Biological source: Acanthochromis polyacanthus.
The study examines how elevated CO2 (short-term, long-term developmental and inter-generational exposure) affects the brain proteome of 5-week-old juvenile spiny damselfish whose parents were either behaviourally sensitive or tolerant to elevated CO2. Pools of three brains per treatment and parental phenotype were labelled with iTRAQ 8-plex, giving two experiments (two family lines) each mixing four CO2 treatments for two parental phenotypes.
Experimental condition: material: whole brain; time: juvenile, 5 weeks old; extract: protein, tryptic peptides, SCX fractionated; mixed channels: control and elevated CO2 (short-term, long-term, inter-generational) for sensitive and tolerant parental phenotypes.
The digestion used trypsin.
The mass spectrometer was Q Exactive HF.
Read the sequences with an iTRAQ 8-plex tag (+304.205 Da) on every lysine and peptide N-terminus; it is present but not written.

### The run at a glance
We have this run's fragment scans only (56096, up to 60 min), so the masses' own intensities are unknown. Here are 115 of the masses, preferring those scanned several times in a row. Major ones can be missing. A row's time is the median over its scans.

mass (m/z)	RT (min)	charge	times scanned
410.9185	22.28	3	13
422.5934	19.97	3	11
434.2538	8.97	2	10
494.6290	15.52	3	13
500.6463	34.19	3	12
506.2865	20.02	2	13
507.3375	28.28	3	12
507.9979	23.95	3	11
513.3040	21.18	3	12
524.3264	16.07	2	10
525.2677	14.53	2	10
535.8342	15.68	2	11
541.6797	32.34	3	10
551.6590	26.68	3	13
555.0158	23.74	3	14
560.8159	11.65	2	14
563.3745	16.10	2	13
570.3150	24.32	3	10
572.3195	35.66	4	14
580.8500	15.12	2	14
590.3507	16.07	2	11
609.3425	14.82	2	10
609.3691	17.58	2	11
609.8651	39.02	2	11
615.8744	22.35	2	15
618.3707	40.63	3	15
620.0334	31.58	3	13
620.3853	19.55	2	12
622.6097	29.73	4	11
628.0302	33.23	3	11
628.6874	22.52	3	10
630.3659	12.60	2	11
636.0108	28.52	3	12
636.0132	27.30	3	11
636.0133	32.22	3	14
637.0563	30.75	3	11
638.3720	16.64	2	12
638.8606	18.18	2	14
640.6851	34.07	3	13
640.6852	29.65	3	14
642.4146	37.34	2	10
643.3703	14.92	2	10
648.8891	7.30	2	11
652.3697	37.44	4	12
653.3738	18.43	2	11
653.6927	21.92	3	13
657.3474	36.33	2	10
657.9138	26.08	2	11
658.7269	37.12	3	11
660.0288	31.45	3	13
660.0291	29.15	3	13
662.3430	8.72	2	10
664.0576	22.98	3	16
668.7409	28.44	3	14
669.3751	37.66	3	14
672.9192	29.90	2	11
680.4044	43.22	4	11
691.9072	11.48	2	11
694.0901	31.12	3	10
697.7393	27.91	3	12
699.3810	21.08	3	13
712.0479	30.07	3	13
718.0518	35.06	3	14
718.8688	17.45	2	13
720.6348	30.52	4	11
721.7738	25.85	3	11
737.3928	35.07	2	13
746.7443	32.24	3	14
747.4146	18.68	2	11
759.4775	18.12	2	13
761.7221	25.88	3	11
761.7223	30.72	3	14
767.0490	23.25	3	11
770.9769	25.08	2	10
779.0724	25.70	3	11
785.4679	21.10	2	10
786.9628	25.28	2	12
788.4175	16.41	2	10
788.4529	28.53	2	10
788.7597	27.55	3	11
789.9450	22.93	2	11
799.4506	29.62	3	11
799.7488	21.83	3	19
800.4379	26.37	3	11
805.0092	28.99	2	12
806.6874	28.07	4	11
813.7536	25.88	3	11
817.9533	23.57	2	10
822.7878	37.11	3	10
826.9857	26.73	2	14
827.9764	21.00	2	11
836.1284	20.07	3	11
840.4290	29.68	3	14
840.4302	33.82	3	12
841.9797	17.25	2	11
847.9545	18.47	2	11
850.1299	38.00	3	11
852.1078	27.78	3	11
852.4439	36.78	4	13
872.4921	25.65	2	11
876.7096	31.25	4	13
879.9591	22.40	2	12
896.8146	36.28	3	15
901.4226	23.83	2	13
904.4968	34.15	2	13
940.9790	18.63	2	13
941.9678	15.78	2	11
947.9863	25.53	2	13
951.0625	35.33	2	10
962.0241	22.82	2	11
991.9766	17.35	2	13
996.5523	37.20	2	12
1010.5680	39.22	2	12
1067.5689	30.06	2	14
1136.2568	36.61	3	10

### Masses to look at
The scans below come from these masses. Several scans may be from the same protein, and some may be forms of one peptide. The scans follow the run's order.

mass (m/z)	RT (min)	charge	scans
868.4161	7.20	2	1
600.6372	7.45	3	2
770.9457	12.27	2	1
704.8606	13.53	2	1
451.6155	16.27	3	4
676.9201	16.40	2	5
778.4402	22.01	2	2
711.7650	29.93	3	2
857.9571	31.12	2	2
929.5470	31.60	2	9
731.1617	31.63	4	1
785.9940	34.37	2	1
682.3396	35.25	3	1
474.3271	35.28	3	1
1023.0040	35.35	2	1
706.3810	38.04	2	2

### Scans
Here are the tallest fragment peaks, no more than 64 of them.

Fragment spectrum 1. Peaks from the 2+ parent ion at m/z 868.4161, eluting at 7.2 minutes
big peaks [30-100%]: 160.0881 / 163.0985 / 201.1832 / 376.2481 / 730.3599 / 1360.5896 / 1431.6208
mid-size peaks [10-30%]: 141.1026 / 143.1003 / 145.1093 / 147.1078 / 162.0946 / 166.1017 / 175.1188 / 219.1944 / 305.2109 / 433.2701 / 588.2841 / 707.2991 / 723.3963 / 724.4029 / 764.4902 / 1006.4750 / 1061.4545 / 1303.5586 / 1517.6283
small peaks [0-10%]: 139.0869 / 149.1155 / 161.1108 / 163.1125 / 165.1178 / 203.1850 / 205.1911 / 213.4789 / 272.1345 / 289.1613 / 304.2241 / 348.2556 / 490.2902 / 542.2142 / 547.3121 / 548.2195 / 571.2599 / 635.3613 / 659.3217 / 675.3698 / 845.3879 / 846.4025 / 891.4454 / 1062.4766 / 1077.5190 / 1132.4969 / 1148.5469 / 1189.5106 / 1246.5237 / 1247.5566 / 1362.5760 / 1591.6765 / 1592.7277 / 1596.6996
Best match: AGGGGASEDAAGGGGAGGR
Confidence: very high
Other contenders: none close
Peak labels: {"y1": 175.1188, "y3-NH3": 272.1345, "y3": 289.1613, "cleaved tag": 305.2109, "a1": 348.2556, "b1": 376.2481, "b2": 433.2701, "b3": 490.2902, "b4": 547.3121, "y8-NH3": 571.2599, "y8": 588.2841, "y9": 659.3217, "b6": 675.3698, "y10": 730.3599, "y11": 845.3879, "b8": 891.4454, "b9": 1006.4750, "y13": 1061.4545, "b10": 1077.5190, "y14": 1132.4969, "b11": 1148.5469, "y15": 1189.5106, "y16": 1246.5237, "y17": 1303.5586, "y18": 1360.5896}

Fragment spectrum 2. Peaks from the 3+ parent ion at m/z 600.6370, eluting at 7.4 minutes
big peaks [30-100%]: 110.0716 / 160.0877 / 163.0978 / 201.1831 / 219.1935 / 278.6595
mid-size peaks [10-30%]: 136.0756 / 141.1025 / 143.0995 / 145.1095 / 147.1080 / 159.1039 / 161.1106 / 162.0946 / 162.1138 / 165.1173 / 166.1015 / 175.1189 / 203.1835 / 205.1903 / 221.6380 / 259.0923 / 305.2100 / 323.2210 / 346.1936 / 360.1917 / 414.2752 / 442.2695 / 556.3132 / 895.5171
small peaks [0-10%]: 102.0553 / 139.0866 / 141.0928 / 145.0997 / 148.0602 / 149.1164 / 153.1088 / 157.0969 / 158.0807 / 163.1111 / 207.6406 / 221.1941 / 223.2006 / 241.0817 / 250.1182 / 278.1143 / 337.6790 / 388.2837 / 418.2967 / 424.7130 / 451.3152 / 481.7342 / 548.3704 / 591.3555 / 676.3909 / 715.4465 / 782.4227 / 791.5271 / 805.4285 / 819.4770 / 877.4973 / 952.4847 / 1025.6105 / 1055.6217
Best match: HNYENKEEE
Confidence: very high
Other contenders: none close
Peak labels: {"E immonium": 102.0553, "H immonium": 110.0716, "Y immonium": 136.0756, "y1": 148.0602, "b1++": 221.6380, "y2-H2O": 259.0923, "b2++": 278.6595, "cleaved tag": 305.2100, "b3++": 360.1917, "a1": 414.2752, "b4++": 424.7130, "b1": 442.2695, "b5++": 481.7342, "b2": 556.3132, "internal ENK": 676.3909, "internal ENKE": 805.4285, "y5": 952.4847}

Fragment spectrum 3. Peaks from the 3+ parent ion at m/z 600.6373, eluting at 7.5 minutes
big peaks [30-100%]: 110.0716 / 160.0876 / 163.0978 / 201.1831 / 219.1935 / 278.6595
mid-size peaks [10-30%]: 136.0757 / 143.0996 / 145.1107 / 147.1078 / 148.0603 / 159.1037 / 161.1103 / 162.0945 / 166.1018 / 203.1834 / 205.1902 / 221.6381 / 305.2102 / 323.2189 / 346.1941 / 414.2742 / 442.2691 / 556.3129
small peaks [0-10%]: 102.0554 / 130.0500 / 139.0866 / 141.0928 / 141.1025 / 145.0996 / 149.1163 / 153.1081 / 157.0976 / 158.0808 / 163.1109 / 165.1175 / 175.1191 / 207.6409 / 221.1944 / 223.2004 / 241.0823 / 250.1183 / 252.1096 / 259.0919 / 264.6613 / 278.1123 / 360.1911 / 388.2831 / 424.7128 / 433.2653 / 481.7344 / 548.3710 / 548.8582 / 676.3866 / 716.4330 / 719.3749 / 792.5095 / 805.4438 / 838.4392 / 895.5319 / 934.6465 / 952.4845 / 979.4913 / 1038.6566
The same precursor as scan 2 and at about the same time. Recurring here: that scan's b1++, b2, b2++, b3++, b4++, b5++, y1 and y5.
Best match: HNYENKEEE
Confidence: very high
Other contenders: none close
Peak labels: {"E immonium": 102.0554, "H immonium": 110.0716, "y1-H2O": 130.0500, "Y immonium": 136.0757, "y1": 148.0603, "b1++": 221.6381, "y2-H2O": 259.0919, "b2++": 278.6595, "cleaved tag": 305.2102, "b3++": 360.1911, "a1": 414.2742, "b4++": 424.7128, "b1": 442.2691, "b5++": 481.7344, "b2": 556.3129, "internal ENK": 676.3866, "b3": 719.3749, "y4": 838.4392, "y5": 952.4845}

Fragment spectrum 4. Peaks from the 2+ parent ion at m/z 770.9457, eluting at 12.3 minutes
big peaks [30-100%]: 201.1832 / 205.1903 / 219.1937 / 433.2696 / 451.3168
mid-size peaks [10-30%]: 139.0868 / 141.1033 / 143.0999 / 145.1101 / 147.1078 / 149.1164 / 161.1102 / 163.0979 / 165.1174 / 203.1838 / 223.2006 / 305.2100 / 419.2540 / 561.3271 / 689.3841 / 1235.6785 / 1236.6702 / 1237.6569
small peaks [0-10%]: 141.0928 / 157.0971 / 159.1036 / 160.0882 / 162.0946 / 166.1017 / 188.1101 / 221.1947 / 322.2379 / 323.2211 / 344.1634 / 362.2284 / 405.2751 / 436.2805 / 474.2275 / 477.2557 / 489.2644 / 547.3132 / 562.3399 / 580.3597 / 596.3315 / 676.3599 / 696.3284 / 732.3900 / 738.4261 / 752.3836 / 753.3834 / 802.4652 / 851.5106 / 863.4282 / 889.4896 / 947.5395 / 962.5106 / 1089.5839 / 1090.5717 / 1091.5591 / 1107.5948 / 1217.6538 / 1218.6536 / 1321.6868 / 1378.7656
Best match: QQQLSAEK selected as M+1
Confidence: high
Other contenders: none close
Peak labels: {"cleaved tag": 305.2100, "a1": 405.2751, "b1": 433.2696, "y1": 451.3168, "b2": 561.3271, "y2": 580.3597, "b3": 689.3841, "y4": 738.4261, "b4": 802.4652, "y5": 851.5106, "b7": 1089.5839}

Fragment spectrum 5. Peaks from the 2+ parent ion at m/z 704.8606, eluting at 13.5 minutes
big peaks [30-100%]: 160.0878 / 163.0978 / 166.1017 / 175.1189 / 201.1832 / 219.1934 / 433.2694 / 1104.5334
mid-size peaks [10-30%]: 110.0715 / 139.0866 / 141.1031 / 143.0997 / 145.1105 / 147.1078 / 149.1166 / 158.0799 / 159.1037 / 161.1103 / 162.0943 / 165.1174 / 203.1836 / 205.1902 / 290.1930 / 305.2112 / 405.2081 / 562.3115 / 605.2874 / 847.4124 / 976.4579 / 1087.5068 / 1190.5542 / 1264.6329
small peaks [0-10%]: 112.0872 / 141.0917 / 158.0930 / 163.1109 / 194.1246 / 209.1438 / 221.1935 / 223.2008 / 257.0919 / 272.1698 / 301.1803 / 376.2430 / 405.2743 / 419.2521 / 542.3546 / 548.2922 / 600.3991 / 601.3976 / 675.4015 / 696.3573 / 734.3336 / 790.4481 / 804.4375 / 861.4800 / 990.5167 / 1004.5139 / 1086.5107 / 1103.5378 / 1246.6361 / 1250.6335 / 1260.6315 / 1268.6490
Best match: QEIEAETER
Confidence: very high
Other contenders: none close
Peak labels: {"R-NH3 immonium": 112.0872, "y1-NH3": 158.0930, "y1": 175.1189, "cleaved tag": 305.2112, "y3": 405.2081, "a1": 405.2743, "b1": 433.2694, "b2": 562.3115, "y5": 605.2874, "b3": 675.4015, "y6": 734.3336, "b4": 804.4375, "y7": 847.4124, "y8": 976.4579, "b6": 1004.5139}

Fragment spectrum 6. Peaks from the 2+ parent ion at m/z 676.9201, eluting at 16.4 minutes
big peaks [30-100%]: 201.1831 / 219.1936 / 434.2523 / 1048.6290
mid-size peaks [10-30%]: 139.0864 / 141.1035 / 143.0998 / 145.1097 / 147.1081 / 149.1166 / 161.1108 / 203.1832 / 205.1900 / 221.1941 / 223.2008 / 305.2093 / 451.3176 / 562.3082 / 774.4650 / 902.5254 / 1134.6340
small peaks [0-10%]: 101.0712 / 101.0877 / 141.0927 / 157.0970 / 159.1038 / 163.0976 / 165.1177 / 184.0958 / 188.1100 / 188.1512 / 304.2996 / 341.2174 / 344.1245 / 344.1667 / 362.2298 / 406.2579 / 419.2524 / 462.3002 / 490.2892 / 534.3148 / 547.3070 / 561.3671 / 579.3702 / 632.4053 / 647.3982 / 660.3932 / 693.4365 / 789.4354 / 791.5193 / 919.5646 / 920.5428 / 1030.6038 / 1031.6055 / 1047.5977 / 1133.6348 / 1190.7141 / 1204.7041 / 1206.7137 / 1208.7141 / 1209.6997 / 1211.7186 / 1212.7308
Best match: GQGIEIK
Confidence: high
Other contenders: none close
Peak labels: {"Q immonium": 101.0712, "cleaved tag": 305.2093, "b1": 362.2298, "y1": 451.3176, "a2": 462.3002, "b2": 490.2892, "b3": 547.3070, "b4": 660.3932, "y3": 693.4365, "b5": 789.4354, "b6": 902.5254}

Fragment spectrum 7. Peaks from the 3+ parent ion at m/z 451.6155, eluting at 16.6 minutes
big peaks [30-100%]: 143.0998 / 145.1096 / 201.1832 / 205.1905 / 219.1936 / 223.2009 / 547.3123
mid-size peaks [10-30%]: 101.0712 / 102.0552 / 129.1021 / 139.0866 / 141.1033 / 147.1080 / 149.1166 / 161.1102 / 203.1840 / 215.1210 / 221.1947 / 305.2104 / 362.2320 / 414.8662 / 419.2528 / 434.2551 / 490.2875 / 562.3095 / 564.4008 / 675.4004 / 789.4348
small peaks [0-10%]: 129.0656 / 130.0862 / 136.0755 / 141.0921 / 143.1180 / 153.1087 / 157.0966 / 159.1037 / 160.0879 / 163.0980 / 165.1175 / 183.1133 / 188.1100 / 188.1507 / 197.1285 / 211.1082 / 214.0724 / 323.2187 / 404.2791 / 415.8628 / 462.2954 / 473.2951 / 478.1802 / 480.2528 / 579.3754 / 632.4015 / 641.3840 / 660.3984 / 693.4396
The same neutral mass as scan 6, in a different charge state and at about the same time. The peaks in common include that scan's b1, b2, b3, b4, b5 and y3.
Best match: GQGIEIK
Confidence: high
Other contenders: none close
Peak labels: {"Q immonium": 101.0712, "E immonium": 102.0552, "cleaved tag": 305.2104, "b1": 362.2320, "a2": 462.2954, "b2": 490.2875, "b3": 547.3123, "y2": 564.4008, "a4": 632.4015, "b4": 660.3984, "y3": 693.4396, "b5": 789.4348}

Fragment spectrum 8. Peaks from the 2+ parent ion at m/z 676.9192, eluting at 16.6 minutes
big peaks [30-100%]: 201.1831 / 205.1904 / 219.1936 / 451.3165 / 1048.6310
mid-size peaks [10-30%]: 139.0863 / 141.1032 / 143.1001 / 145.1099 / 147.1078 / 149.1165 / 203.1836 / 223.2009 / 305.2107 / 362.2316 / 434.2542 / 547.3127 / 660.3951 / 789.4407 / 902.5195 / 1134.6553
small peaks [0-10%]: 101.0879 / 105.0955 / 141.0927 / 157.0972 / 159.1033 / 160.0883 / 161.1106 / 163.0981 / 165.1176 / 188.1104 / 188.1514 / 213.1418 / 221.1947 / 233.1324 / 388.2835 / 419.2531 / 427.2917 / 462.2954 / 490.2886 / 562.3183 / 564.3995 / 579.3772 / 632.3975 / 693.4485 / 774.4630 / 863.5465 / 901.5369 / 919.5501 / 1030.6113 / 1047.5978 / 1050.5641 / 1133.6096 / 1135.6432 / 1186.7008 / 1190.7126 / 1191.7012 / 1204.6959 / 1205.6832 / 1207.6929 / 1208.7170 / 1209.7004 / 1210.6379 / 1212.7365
The same neutral mass as scan 7, at another charge and at about the same time. Shared peaks include scan 7's b1, b2, b3, b4, b5, y2 and y3.
Best match: GQGIEIK
Confidence: very high
Other contenders: none close
Peak labels: {"cleaved tag": 305.2107, "b1": 362.2316, "y1": 451.3165, "a2": 462.2954, "b2": 490.2886, "b3": 547.3127, "y2": 564.3995, "a4": 632.3975, "b4": 660.3951, "y3": 693.4485, "b5": 789.4407, "y5": 863.5465, "b6": 902.5195}

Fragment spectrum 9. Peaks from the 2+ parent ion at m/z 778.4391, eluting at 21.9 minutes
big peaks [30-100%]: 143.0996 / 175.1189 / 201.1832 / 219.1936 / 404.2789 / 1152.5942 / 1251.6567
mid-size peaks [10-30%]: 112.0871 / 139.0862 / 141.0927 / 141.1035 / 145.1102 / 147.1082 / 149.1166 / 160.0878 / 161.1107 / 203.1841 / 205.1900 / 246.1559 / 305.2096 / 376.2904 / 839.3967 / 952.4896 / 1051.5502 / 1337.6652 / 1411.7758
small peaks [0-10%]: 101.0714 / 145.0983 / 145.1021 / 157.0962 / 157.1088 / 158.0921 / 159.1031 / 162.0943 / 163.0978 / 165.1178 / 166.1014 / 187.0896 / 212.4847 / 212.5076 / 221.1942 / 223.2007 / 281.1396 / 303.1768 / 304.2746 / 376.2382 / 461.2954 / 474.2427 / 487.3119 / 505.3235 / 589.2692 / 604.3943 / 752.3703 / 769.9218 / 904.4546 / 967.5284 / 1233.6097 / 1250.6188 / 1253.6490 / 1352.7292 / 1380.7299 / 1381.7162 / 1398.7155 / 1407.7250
Best match: VTVLSSQYQAR
Confidence: very high
Other contenders: none close
Peak labels: {"Q immonium": 101.0714, "R-NH3 immonium": 112.0871, "y1-H2O": 157.1088, "y1-NH3": 158.0921, "y1": 175.1189, "y2": 246.1559, "cleaved tag": 305.2096, "a1": 376.2904, "b1": 404.2789, "b2-H2O": 487.3119, "b2": 505.3235, "b3": 604.3943, "y6": 752.3703, "prec-NH3++": 769.9218, "y7": 839.3967, "y8": 952.4896, "y9": 1051.5502, "y10": 1152.5942}

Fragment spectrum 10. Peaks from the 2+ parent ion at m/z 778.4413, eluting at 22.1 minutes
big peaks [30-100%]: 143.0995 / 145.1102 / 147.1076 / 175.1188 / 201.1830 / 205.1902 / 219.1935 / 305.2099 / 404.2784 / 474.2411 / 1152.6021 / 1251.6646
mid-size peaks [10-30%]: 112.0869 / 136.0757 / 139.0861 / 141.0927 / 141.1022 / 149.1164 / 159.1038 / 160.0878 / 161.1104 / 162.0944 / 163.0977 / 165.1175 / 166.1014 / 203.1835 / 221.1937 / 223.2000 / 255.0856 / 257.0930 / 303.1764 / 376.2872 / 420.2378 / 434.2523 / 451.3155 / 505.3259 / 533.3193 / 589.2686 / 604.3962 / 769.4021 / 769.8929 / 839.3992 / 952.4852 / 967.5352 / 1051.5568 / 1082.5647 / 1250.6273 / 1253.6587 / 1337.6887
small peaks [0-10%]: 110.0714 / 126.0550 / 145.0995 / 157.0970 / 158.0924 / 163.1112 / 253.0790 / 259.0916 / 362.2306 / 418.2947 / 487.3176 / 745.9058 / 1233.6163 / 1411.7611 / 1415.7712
Same precursor as scan 9 and at about the same time. Shared peaks include scan 9's b1, b2, b3, y1, y7, y8, y9 and y10.
Best match: VTVLSSQYQAR
Confidence: very high
Other contenders: none close
Peak labels: {"R-NH3 immonium": 112.0869, "Y immonium": 136.0757, "y1-NH3": 158.0924, "y1": 175.1188, "cleaved tag": 305.2099, "a1": 376.2872, "b1": 404.2784, "b2-H2O": 487.3176, "b2": 505.3259, "b3": 604.3962, "y7": 839.3992, "y8": 952.4852, "y9": 1051.5568, "y10": 1152.6021}

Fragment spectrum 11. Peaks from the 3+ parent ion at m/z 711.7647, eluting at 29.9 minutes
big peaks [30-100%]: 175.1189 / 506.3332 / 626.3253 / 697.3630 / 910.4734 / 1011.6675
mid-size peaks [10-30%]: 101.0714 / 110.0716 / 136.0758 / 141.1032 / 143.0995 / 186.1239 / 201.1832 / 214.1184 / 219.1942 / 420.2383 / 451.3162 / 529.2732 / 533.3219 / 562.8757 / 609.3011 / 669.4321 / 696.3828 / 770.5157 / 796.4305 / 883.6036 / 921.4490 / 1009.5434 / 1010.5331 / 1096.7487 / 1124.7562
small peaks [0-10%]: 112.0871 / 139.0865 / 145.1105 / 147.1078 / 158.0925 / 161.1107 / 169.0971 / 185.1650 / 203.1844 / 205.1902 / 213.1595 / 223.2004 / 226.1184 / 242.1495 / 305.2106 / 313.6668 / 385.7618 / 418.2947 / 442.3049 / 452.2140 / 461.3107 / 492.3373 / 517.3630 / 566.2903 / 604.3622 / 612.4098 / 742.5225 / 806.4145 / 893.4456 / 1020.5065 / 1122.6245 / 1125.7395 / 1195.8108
Best match: RPLVLQLVNVAPPQER
Confidence: very high
Other contenders: none close
Peak labels: {"Q immonium": 101.0714, "R-NH3 immonium": 112.0871, "internal AP-CO": 141.1032, "y1-NH3": 158.0925, "internal AP": 169.0971, "y1": 175.1189, "internal LV-CO": 185.1650, "internal VN-CO": 186.1239, "internal LV": 213.1595, "internal VN": 214.1184, "internal PQ": 226.1184, "internal LQ": 242.1495, "cleaved tag": 305.2106, "y5++": 313.6668, "b4++": 385.7618, "b5++": 442.3049, "internal PPQE": 452.2140, "b1": 461.3107, "b6++": 506.3332, "y4": 529.2732, "b7++": 562.8757, "y5-NH3": 609.3011, "b8++": 612.4098, "y5": 626.3253, "b9++": 669.4321, "y6": 697.3630, "a4": 742.5225, "b4": 770.5157, "y7": 796.4305, "b5": 883.6036, "y8-NH3": 893.4456, "y8": 910.4734, "y9": 1009.5434, "b6": 1011.6675, "y10": 1122.6245}

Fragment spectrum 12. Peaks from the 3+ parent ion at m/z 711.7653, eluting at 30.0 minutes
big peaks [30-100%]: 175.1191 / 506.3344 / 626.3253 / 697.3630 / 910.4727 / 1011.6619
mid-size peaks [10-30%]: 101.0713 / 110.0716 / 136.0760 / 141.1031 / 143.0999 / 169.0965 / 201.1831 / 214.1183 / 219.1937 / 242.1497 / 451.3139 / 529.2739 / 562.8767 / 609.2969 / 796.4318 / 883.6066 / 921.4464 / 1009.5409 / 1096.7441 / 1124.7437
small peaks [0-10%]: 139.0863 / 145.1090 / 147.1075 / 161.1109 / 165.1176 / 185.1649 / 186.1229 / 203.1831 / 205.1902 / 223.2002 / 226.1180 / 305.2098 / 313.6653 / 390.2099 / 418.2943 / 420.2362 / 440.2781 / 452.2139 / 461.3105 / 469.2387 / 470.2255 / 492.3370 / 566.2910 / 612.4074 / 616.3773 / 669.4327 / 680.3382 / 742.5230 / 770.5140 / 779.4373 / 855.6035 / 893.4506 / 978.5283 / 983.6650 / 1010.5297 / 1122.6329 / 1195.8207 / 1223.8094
Same precursor as scan 11 and at about the same time. The peaks in common include that scan's y4, y5, y5++, y6, y7, y8, y9 and y10.
Best match: RPLVLQLVNVAPPQER
Confidence: very high
Other contenders: none close
Peak labels: {"Q immonium": 101.0713, "internal AP-CO": 141.1031, "internal AP": 169.0965, "y1": 175.1191, "internal VN-CO": 186.1229, "internal VN": 214.1183, "internal PQ": 226.1180, "internal LQ": 242.1497, "cleaved tag": 305.2098, "y5++": 313.6653, "y7-NH3++": 390.2099, "internal PPQE": 452.2139, "b1": 461.3105, "b6++": 506.3344, "y4": 529.2739, "b7++": 562.8767, "y5-NH3": 609.2969, "b8++": 612.4074, "y5": 626.3253, "b9++": 669.4327, "y6-NH3": 680.3382, "y6": 697.3630, "a4": 742.5230, "b4": 770.5140, "y7": 796.4318, "a5": 855.6035, "b5": 883.6066, "y8-NH3": 893.4506, "y8": 910.4727, "a6": 983.6650, "y9": 1009.5409, "b6": 1011.6619, "a7": 1096.7441, "y10": 1122.6329, "b7": 1124.7437, "a8": 1195.8207, "b8": 1223.8094}

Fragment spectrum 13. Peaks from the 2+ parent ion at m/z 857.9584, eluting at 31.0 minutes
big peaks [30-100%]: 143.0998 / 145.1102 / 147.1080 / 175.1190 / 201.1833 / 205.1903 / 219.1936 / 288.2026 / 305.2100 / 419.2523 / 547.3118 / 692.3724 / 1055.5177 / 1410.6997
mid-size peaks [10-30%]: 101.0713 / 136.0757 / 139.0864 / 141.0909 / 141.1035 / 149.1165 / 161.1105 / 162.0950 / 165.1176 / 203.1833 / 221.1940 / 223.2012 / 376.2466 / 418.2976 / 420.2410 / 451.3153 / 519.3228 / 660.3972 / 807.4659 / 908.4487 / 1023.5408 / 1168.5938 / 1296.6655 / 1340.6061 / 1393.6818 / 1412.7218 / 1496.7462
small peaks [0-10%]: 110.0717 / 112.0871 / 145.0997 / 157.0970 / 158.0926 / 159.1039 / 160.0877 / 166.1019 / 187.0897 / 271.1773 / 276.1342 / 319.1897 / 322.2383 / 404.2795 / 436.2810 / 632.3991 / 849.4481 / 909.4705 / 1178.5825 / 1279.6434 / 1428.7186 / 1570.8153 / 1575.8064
Best match: NQIFTDFQEIR
Confidence: very high
Other contenders: none close
Peak labels: {"Q immonium": 101.0713, "R-NH3 immonium": 112.0871, "y1-NH3": 158.0926, "y1": 175.1190, "y2-NH3": 271.1773, "internal FQ": 276.1342, "y2": 288.2026, "cleaved tag": 305.2100, "b1": 419.2523, "a2": 519.3228, "b2": 547.3118, "a3": 632.3991, "b3": 660.3972, "y5": 692.3724, "b4": 807.4659, "prec-NH3++": 849.4481, "y7": 908.4487, "b6": 1023.5408, "y8": 1055.5177, "y9": 1168.5938, "y10-NH3": 1279.6434, "y10": 1296.6655}

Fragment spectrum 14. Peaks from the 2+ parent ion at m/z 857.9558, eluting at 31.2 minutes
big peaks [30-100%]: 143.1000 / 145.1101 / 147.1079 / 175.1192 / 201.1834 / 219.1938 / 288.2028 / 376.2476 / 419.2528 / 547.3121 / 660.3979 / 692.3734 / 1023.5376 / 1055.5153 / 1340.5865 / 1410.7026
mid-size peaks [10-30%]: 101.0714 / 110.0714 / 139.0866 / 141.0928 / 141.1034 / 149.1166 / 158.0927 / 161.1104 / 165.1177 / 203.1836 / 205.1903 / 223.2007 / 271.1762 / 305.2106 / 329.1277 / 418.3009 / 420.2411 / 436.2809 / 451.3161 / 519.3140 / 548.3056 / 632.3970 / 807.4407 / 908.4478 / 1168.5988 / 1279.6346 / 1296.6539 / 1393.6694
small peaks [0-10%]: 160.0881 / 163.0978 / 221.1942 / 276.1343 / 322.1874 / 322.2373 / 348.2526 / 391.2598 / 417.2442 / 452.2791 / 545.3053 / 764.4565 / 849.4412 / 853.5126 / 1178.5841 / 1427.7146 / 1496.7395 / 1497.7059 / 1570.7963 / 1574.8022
The same precursor as scan 13 and at about the same time. Shared peaks include that scan's b6, y1, y2, y5, y7, y8, y9 and y10.
Best match: NQIFTDFQEIR
Confidence: very high
Other contenders: none close
Peak labels: {"Q immonium": 101.0714, "y1-NH3": 158.0927, "y1": 175.1192, "y2-NH3": 271.1762, "internal FQ": 276.1343, "y2": 288.2028, "cleaved tag": 305.2106, "a1": 391.2598, "y3": 417.2442, "b1": 419.2528, "a2": 519.3140, "y4": 545.3053, "b2": 547.3121, "a3": 632.3970, "b3": 660.3979, "y5": 692.3734, "prec-NH3++": 849.4412, "y7": 908.4478, "b6": 1023.5376, "y8": 1055.5153, "y9": 1168.5988, "y10-NH3": 1279.6346, "y10": 1296.6539, "b9-NH3": 1410.7026, "b9": 1427.7146}

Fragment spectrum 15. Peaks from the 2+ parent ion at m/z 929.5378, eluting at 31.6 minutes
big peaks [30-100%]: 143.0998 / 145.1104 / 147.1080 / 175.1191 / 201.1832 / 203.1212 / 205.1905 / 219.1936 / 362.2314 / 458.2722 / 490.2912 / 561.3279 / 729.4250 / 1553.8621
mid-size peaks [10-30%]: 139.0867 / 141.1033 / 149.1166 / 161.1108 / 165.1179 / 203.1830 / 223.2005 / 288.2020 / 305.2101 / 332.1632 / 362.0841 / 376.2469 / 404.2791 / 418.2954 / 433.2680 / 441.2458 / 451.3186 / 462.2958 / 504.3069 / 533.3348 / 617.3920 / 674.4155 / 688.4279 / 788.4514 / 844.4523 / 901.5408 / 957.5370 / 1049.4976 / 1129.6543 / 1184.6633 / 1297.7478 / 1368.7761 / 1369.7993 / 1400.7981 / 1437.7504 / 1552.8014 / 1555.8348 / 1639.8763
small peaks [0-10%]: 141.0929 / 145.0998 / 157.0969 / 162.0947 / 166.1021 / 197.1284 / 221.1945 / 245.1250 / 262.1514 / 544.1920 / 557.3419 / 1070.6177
Best match: GQAINLLDTAVPVSR
Confidence: very high
Other contenders: none close
Peak labels: {"y1": 175.1191, "internal VP": 197.1284, "y2-NH3": 245.1250, "y2": 262.1514, "cleaved tag": 305.2101, "b1": 362.2314, "y4-NH3": 441.2458, "y4": 458.2722, "a2": 462.2958, "b2": 490.2912, "a3": 533.3348, "y5": 557.3419, "b3": 561.3279, "b4": 674.4155, "y7": 729.4250, "b5": 788.4514, "y8": 844.4523, "b6": 901.5408, "y9": 957.5370, "y10": 1070.6177, "b8": 1129.6543, "y11": 1184.6633, "y12": 1297.7478, "y13": 1368.7761, "b11": 1400.7981}

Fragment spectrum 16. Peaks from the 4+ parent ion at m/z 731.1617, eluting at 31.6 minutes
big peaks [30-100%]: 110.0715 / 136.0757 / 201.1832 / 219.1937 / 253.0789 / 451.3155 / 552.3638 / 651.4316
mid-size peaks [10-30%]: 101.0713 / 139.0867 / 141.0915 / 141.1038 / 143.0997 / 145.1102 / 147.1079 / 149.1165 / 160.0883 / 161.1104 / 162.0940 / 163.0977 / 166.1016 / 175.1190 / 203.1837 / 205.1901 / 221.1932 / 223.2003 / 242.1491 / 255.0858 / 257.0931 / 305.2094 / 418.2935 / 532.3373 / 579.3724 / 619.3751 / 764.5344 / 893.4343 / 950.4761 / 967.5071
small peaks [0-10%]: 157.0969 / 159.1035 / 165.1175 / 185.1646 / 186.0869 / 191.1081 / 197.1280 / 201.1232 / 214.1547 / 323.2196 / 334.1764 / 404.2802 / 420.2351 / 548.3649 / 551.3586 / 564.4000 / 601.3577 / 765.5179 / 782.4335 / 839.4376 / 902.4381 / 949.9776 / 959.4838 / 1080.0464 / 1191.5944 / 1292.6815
Best match: LNSYGQPVEDHSATLLQIVTK
Confidence: very high
Other contenders: none close
Peak labels: {"Q immonium": 101.0713, "H immonium": 110.0715, "Y immonium": 136.0757, "cleaved tag": 305.2094, "b1": 418.2935, "y1": 451.3155, "b2": 532.3373, "y7-NH3++": 551.3586, "y2": 552.3638, "b3-H2O": 601.3577, "b3": 619.3751, "y3": 651.4316, "b4": 782.4335, "b14-H2O++": 893.4343, "b14++": 902.4381, "b15-H2O++": 949.9776, "b6-NH3": 950.4761, "b6": 967.5071, "b9": 1292.6815}

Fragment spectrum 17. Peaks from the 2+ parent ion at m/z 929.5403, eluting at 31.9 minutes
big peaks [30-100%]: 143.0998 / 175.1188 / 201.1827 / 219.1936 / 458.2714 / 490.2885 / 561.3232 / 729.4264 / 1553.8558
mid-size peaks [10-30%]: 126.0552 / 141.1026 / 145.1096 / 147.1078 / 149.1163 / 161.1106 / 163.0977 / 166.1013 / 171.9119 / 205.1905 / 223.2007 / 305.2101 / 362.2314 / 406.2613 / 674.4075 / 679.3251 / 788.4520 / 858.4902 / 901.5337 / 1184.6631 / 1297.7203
The same precursor as scan 15 and at about the same time. Shared peaks include scan 15's b4, b5, b6, y1, y4, y7, y11 and y12.
Best match: GQAINLLDTAVPVSR
Confidence: very high
Other contenders: none close
Peak labels: {"y1": 175.1188, "cleaved tag": 305.2101, "b1": 362.2314, "y4": 458.2714, "b2": 490.2885, "b3": 561.3232, "b4": 674.4075, "y7": 729.4264, "b5": 788.4520, "b6": 901.5337, "y11": 1184.6631, "y12": 1297.7203}

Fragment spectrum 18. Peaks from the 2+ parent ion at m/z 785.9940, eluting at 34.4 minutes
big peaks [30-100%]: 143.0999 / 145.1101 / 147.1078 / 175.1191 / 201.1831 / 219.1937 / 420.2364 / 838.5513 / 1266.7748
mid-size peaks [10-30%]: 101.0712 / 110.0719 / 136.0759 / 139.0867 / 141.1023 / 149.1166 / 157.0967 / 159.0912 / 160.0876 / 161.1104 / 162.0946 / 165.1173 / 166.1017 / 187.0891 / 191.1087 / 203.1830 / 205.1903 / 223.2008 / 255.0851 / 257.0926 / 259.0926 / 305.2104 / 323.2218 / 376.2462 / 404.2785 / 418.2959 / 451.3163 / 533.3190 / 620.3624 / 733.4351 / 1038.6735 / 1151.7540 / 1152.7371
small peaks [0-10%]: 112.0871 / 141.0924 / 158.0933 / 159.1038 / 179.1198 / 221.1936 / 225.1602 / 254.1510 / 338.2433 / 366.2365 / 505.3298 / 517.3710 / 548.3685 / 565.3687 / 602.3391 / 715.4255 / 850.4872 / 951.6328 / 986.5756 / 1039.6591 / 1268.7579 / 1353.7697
Best match: DISIPVGIVVVR
Confidence: very high
Other contenders: none close
Peak labels: {"R-NH3 immonium": 112.0871, "y1-NH3": 158.0933, "y1": 175.1191, "internal PVG": 254.1510, "cleaved tag": 305.2104, "b1": 420.2364, "a2": 505.3298, "b2": 533.3190, "internal PVGIVV": 565.3687, "b3-H2O": 602.3391, "b3": 620.3624, "b4-H2O": 715.4255, "b4": 733.4351, "y8": 838.5513, "y9": 951.6328, "b7": 986.5756, "y10": 1038.6735, "y11": 1151.7540}

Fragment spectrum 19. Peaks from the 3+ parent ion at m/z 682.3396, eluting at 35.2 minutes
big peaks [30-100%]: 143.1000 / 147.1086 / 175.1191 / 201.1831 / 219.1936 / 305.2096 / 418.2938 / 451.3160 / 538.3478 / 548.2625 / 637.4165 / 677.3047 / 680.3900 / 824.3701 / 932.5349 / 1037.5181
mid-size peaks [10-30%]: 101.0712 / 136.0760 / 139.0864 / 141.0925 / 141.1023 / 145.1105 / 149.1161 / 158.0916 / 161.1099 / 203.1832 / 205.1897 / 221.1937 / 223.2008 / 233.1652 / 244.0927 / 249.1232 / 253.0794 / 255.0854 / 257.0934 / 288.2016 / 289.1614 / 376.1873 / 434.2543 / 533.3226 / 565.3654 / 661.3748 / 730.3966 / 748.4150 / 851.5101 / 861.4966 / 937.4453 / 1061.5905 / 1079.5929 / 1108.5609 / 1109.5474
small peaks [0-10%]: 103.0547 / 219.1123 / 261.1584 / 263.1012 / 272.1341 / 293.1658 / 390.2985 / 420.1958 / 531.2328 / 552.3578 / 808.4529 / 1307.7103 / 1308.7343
Best match: LFDQGGDAIFEQMNR
Confidence: very high
Other contenders: none close
Peak labels: {"Q immonium": 101.0712, "y1-NH3": 158.0916, "y1": 175.1191, "internal GDA": 244.0927, "y2-NH3": 272.1341, "y2": 289.1614, "cleaved tag": 305.2096, "a1": 390.2985, "b1": 418.2938, "y3": 420.1958, "y4-NH3": 531.2328, "y4": 548.2625, "b2": 565.3654, "y5": 677.3047, "b3": 680.3900, "b4": 808.4529, "y6": 824.3701, "y7": 937.4453, "b7": 1037.5181, "b8": 1108.5609}
Likely also present: EVQSLAFLDVVSK (3+), giving y1 451.3160, b2 533.3226, y2 538.3478, y3 637.4165, b4 748.4150, y5 851.5101, b5 861.4966, b6 932.5349, b9 1307.7103

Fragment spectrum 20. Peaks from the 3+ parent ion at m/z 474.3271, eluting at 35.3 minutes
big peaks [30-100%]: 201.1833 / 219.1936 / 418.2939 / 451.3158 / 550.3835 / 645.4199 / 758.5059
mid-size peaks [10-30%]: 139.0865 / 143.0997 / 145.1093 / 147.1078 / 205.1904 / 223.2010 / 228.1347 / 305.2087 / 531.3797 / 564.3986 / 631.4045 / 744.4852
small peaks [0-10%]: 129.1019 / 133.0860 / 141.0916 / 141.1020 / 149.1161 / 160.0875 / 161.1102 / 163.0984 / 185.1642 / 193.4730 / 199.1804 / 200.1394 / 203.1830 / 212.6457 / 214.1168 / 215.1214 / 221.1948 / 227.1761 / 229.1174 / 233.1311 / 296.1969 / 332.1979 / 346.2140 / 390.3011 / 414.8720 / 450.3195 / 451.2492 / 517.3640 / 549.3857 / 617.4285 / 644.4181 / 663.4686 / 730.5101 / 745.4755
Best match: LLNLIVK
Confidence: moderate
Other contenders: LINLLVK (very low)
Peak labels (top candidate): {"internal LI-CO": 199.1804, "internal LN-CO": 200.1394, "internal LI": 227.1761, "internal LN": 228.1347, "cleaved tag": 305.2087, "a1": 390.3011, "b1": 418.2939, "y1": 451.3158, "b2": 531.3797, "y2": 550.3835, "a3": 617.4285, "b3": 645.4199, "y3": 663.4686, "a4": 730.5101, "b4": 758.5059}

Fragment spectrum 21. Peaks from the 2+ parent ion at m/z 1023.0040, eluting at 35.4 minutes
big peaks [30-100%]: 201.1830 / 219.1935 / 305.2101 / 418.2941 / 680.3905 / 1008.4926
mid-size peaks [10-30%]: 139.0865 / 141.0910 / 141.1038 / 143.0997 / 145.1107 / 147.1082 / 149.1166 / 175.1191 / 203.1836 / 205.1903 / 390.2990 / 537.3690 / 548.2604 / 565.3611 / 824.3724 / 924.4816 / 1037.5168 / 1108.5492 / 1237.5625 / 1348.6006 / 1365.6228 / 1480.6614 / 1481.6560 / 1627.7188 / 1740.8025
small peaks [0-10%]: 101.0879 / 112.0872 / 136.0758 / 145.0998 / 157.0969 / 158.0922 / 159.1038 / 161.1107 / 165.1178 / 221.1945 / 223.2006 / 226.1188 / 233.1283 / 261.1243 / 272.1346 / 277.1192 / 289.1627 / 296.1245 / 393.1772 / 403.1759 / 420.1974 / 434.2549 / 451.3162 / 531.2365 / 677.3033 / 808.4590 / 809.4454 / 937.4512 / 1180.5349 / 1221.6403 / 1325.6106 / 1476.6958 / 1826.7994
Same neutral mass as scan 19, at another charge and at about the same time. Shared peaks include scan 19's b8, y1, y2, y3, y4, y5, y6 and y7.
Best match: LFDQGGDAIFEQMNR
Confidence: very high
Other contenders: none close
Peak labels: {"R-NH3 immonium": 112.0872, "y1-NH3": 158.0922, "y1": 175.1191, "y2-NH3": 272.1346, "internal FE": 277.1192, "y2": 289.1627, "cleaved tag": 305.2101, "a1": 390.2990, "y3-NH3": 403.1759, "b1": 418.2941, "y3": 420.1974, "y4-NH3": 531.2365, "a2": 537.3690, "y4": 548.2604, "b2": 565.3611, "y5": 677.3033, "b3": 680.3905, "b4": 808.4590, "y6": 824.3724, "y7": 937.4512, "y8": 1008.4926, "b7": 1037.5168, "b8": 1108.5492, "y10": 1180.5349, "b9": 1221.6403, "y11": 1237.5625, "y12-NH3": 1348.6006, "y12": 1365.6228, "y13": 1480.6614, "y13 iso1": 1481.6560, "y14": 1627.7188}

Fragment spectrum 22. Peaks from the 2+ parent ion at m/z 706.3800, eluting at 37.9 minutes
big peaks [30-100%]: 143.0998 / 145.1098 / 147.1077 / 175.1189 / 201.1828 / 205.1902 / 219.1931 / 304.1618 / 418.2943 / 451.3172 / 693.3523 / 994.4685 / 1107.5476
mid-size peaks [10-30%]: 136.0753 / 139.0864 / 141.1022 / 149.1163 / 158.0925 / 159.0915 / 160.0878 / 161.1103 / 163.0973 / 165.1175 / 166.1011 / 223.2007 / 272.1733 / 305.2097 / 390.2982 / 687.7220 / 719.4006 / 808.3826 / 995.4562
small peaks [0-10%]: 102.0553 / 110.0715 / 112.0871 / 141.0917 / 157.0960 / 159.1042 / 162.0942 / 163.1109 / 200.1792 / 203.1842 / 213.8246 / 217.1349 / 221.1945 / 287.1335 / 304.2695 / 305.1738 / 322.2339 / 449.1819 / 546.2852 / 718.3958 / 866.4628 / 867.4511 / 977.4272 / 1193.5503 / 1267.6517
Best match: LWDFIEER
Confidence: very high
Other contenders: none close
Peak labels: {"E immonium": 102.0553, "R-NH3 immonium": 112.0871, "y1-NH3": 158.0925, "W immonium": 159.0915, "y1": 175.1189, "y2-NH3": 287.1335, "y2": 304.1618, "cleaved tag": 305.2097, "a1": 390.2982, "b1": 418.2943, "internal WDF": 449.1819, "y4": 546.2852, "y5": 693.3523, "b3": 719.4006, "y6": 808.3826, "b4": 866.4628, "y7-NH3": 977.4272, "y7": 994.4685}

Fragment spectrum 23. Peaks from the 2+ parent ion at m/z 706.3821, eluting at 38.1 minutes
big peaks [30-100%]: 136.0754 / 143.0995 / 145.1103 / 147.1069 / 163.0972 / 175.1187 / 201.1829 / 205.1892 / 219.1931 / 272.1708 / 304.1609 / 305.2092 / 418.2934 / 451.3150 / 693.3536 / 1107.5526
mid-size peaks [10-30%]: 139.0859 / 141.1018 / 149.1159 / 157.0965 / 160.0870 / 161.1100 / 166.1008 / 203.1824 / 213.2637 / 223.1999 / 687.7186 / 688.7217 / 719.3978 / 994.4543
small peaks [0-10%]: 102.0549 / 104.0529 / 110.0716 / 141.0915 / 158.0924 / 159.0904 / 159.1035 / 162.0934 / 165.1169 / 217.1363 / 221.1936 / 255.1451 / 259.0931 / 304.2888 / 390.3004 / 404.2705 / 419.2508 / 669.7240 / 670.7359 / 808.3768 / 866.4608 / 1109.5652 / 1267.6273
Same precursor as scan 22 and at about the same time. Recurring here: scan 22's b1, b3, b4, y1, y2, y5, y6 and y7.
Best match: LWDFIEER
Confidence: very high
Other contenders: none close
Peak labels: {"E immonium": 102.0549, "y1-NH3": 158.0924, "W immonium": 159.0904, "y1": 175.1187, "y2": 304.1609, "cleaved tag": 305.2092, "a1": 390.3004, "b1": 418.2934, "y5": 693.3536, "b3": 719.3978, "y6": 808.3768, "b4": 866.4608, "y7": 994.4543}

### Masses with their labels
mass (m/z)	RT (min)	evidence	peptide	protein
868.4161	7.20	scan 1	AGGGGASEDAAGGGGAGGR	E3 ubiquitin-protein ligase makorin-2 (A0A3Q1GFF6)
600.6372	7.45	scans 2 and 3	HNYENKEEE	Complex III subunit 9 (A0A3Q1FY40)
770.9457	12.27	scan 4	QQQLSAEK selected as M+1	-
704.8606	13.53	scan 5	QEIEAETER	Dynamin-1-like protein (A0A3Q1EWS7)
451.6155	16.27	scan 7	GQGIEIK	Neuronal growth regulator 1 (A0A3Q1FGQ1)
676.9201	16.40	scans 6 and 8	GQGIEIK	Neuronal growth regulator 1 (A0A3Q1FGQ1)
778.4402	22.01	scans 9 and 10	VTVLSSQYQAR	Dynamin-1-like protein (A0A3Q1EWS7)
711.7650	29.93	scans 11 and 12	RPLVLQLVNVAPPQER	Dynamin-1-like protein (A0A3Q1EWS7)
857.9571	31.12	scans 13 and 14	NQIFTDFQEIR	Dynamin-1-like protein (A0A3Q1EWS7)
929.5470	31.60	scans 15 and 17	GQAINLLDTAVPVSR	Dynamin-1-like protein (A0A3Q1EWS7)
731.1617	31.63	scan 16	LNSYGQPVEDHSATLLQIVTK	Dynamin-1-like protein (A0A3Q1EWS7)
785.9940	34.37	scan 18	DISIPVGIVVVR	Diacylglycerol kinase (A0A3Q1FJ41)
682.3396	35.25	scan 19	LFDQGGDAIFEQMNR	Complex III subunit 9 (A0A3Q1FY40)
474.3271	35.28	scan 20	LLNLIVK (I or L uncertain)	Neuronal growth regulator 1 (A0A3Q1FGQ1)
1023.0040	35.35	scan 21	LFDQGGDAIFEQMNR	Complex III subunit 9 (A0A3Q1FY40)
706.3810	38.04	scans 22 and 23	LWDFIEER	E3 ubiquitin-protein ligase makorin-2 (A0A3Q1GFF6)

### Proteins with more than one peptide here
- Scans 1, 22 and 23: 2 peptides of E3 ubiquitin-protein ligase makorin-2 (A0A3Q1GFF6). These scans cover residues 62-80 and 291-298 of its 344 residues.
- Scans 2, 3, 19 and 21: 2 peptides of Complex III subunit 9 (A0A3Q1FY40). These scans cover residues 29-43 and 52-60 of its 60 residues.
- Scans 5, 9, 10, 11, 12, 13, 14, 15, 16 and 17: 6 peptides of Dynamin-1-like protein (A0A3Q1EWS7). These scans cover residues 61-76, 109-128, 319-350 and 557-571 of its 673 residues.
- Scans 6, 7, 8 and 20: 2 peptides of Neuronal growth regulator 1 (A0A3Q1FGQ1). These scans cover residues 144-150 and 281-287 of its 360 residues.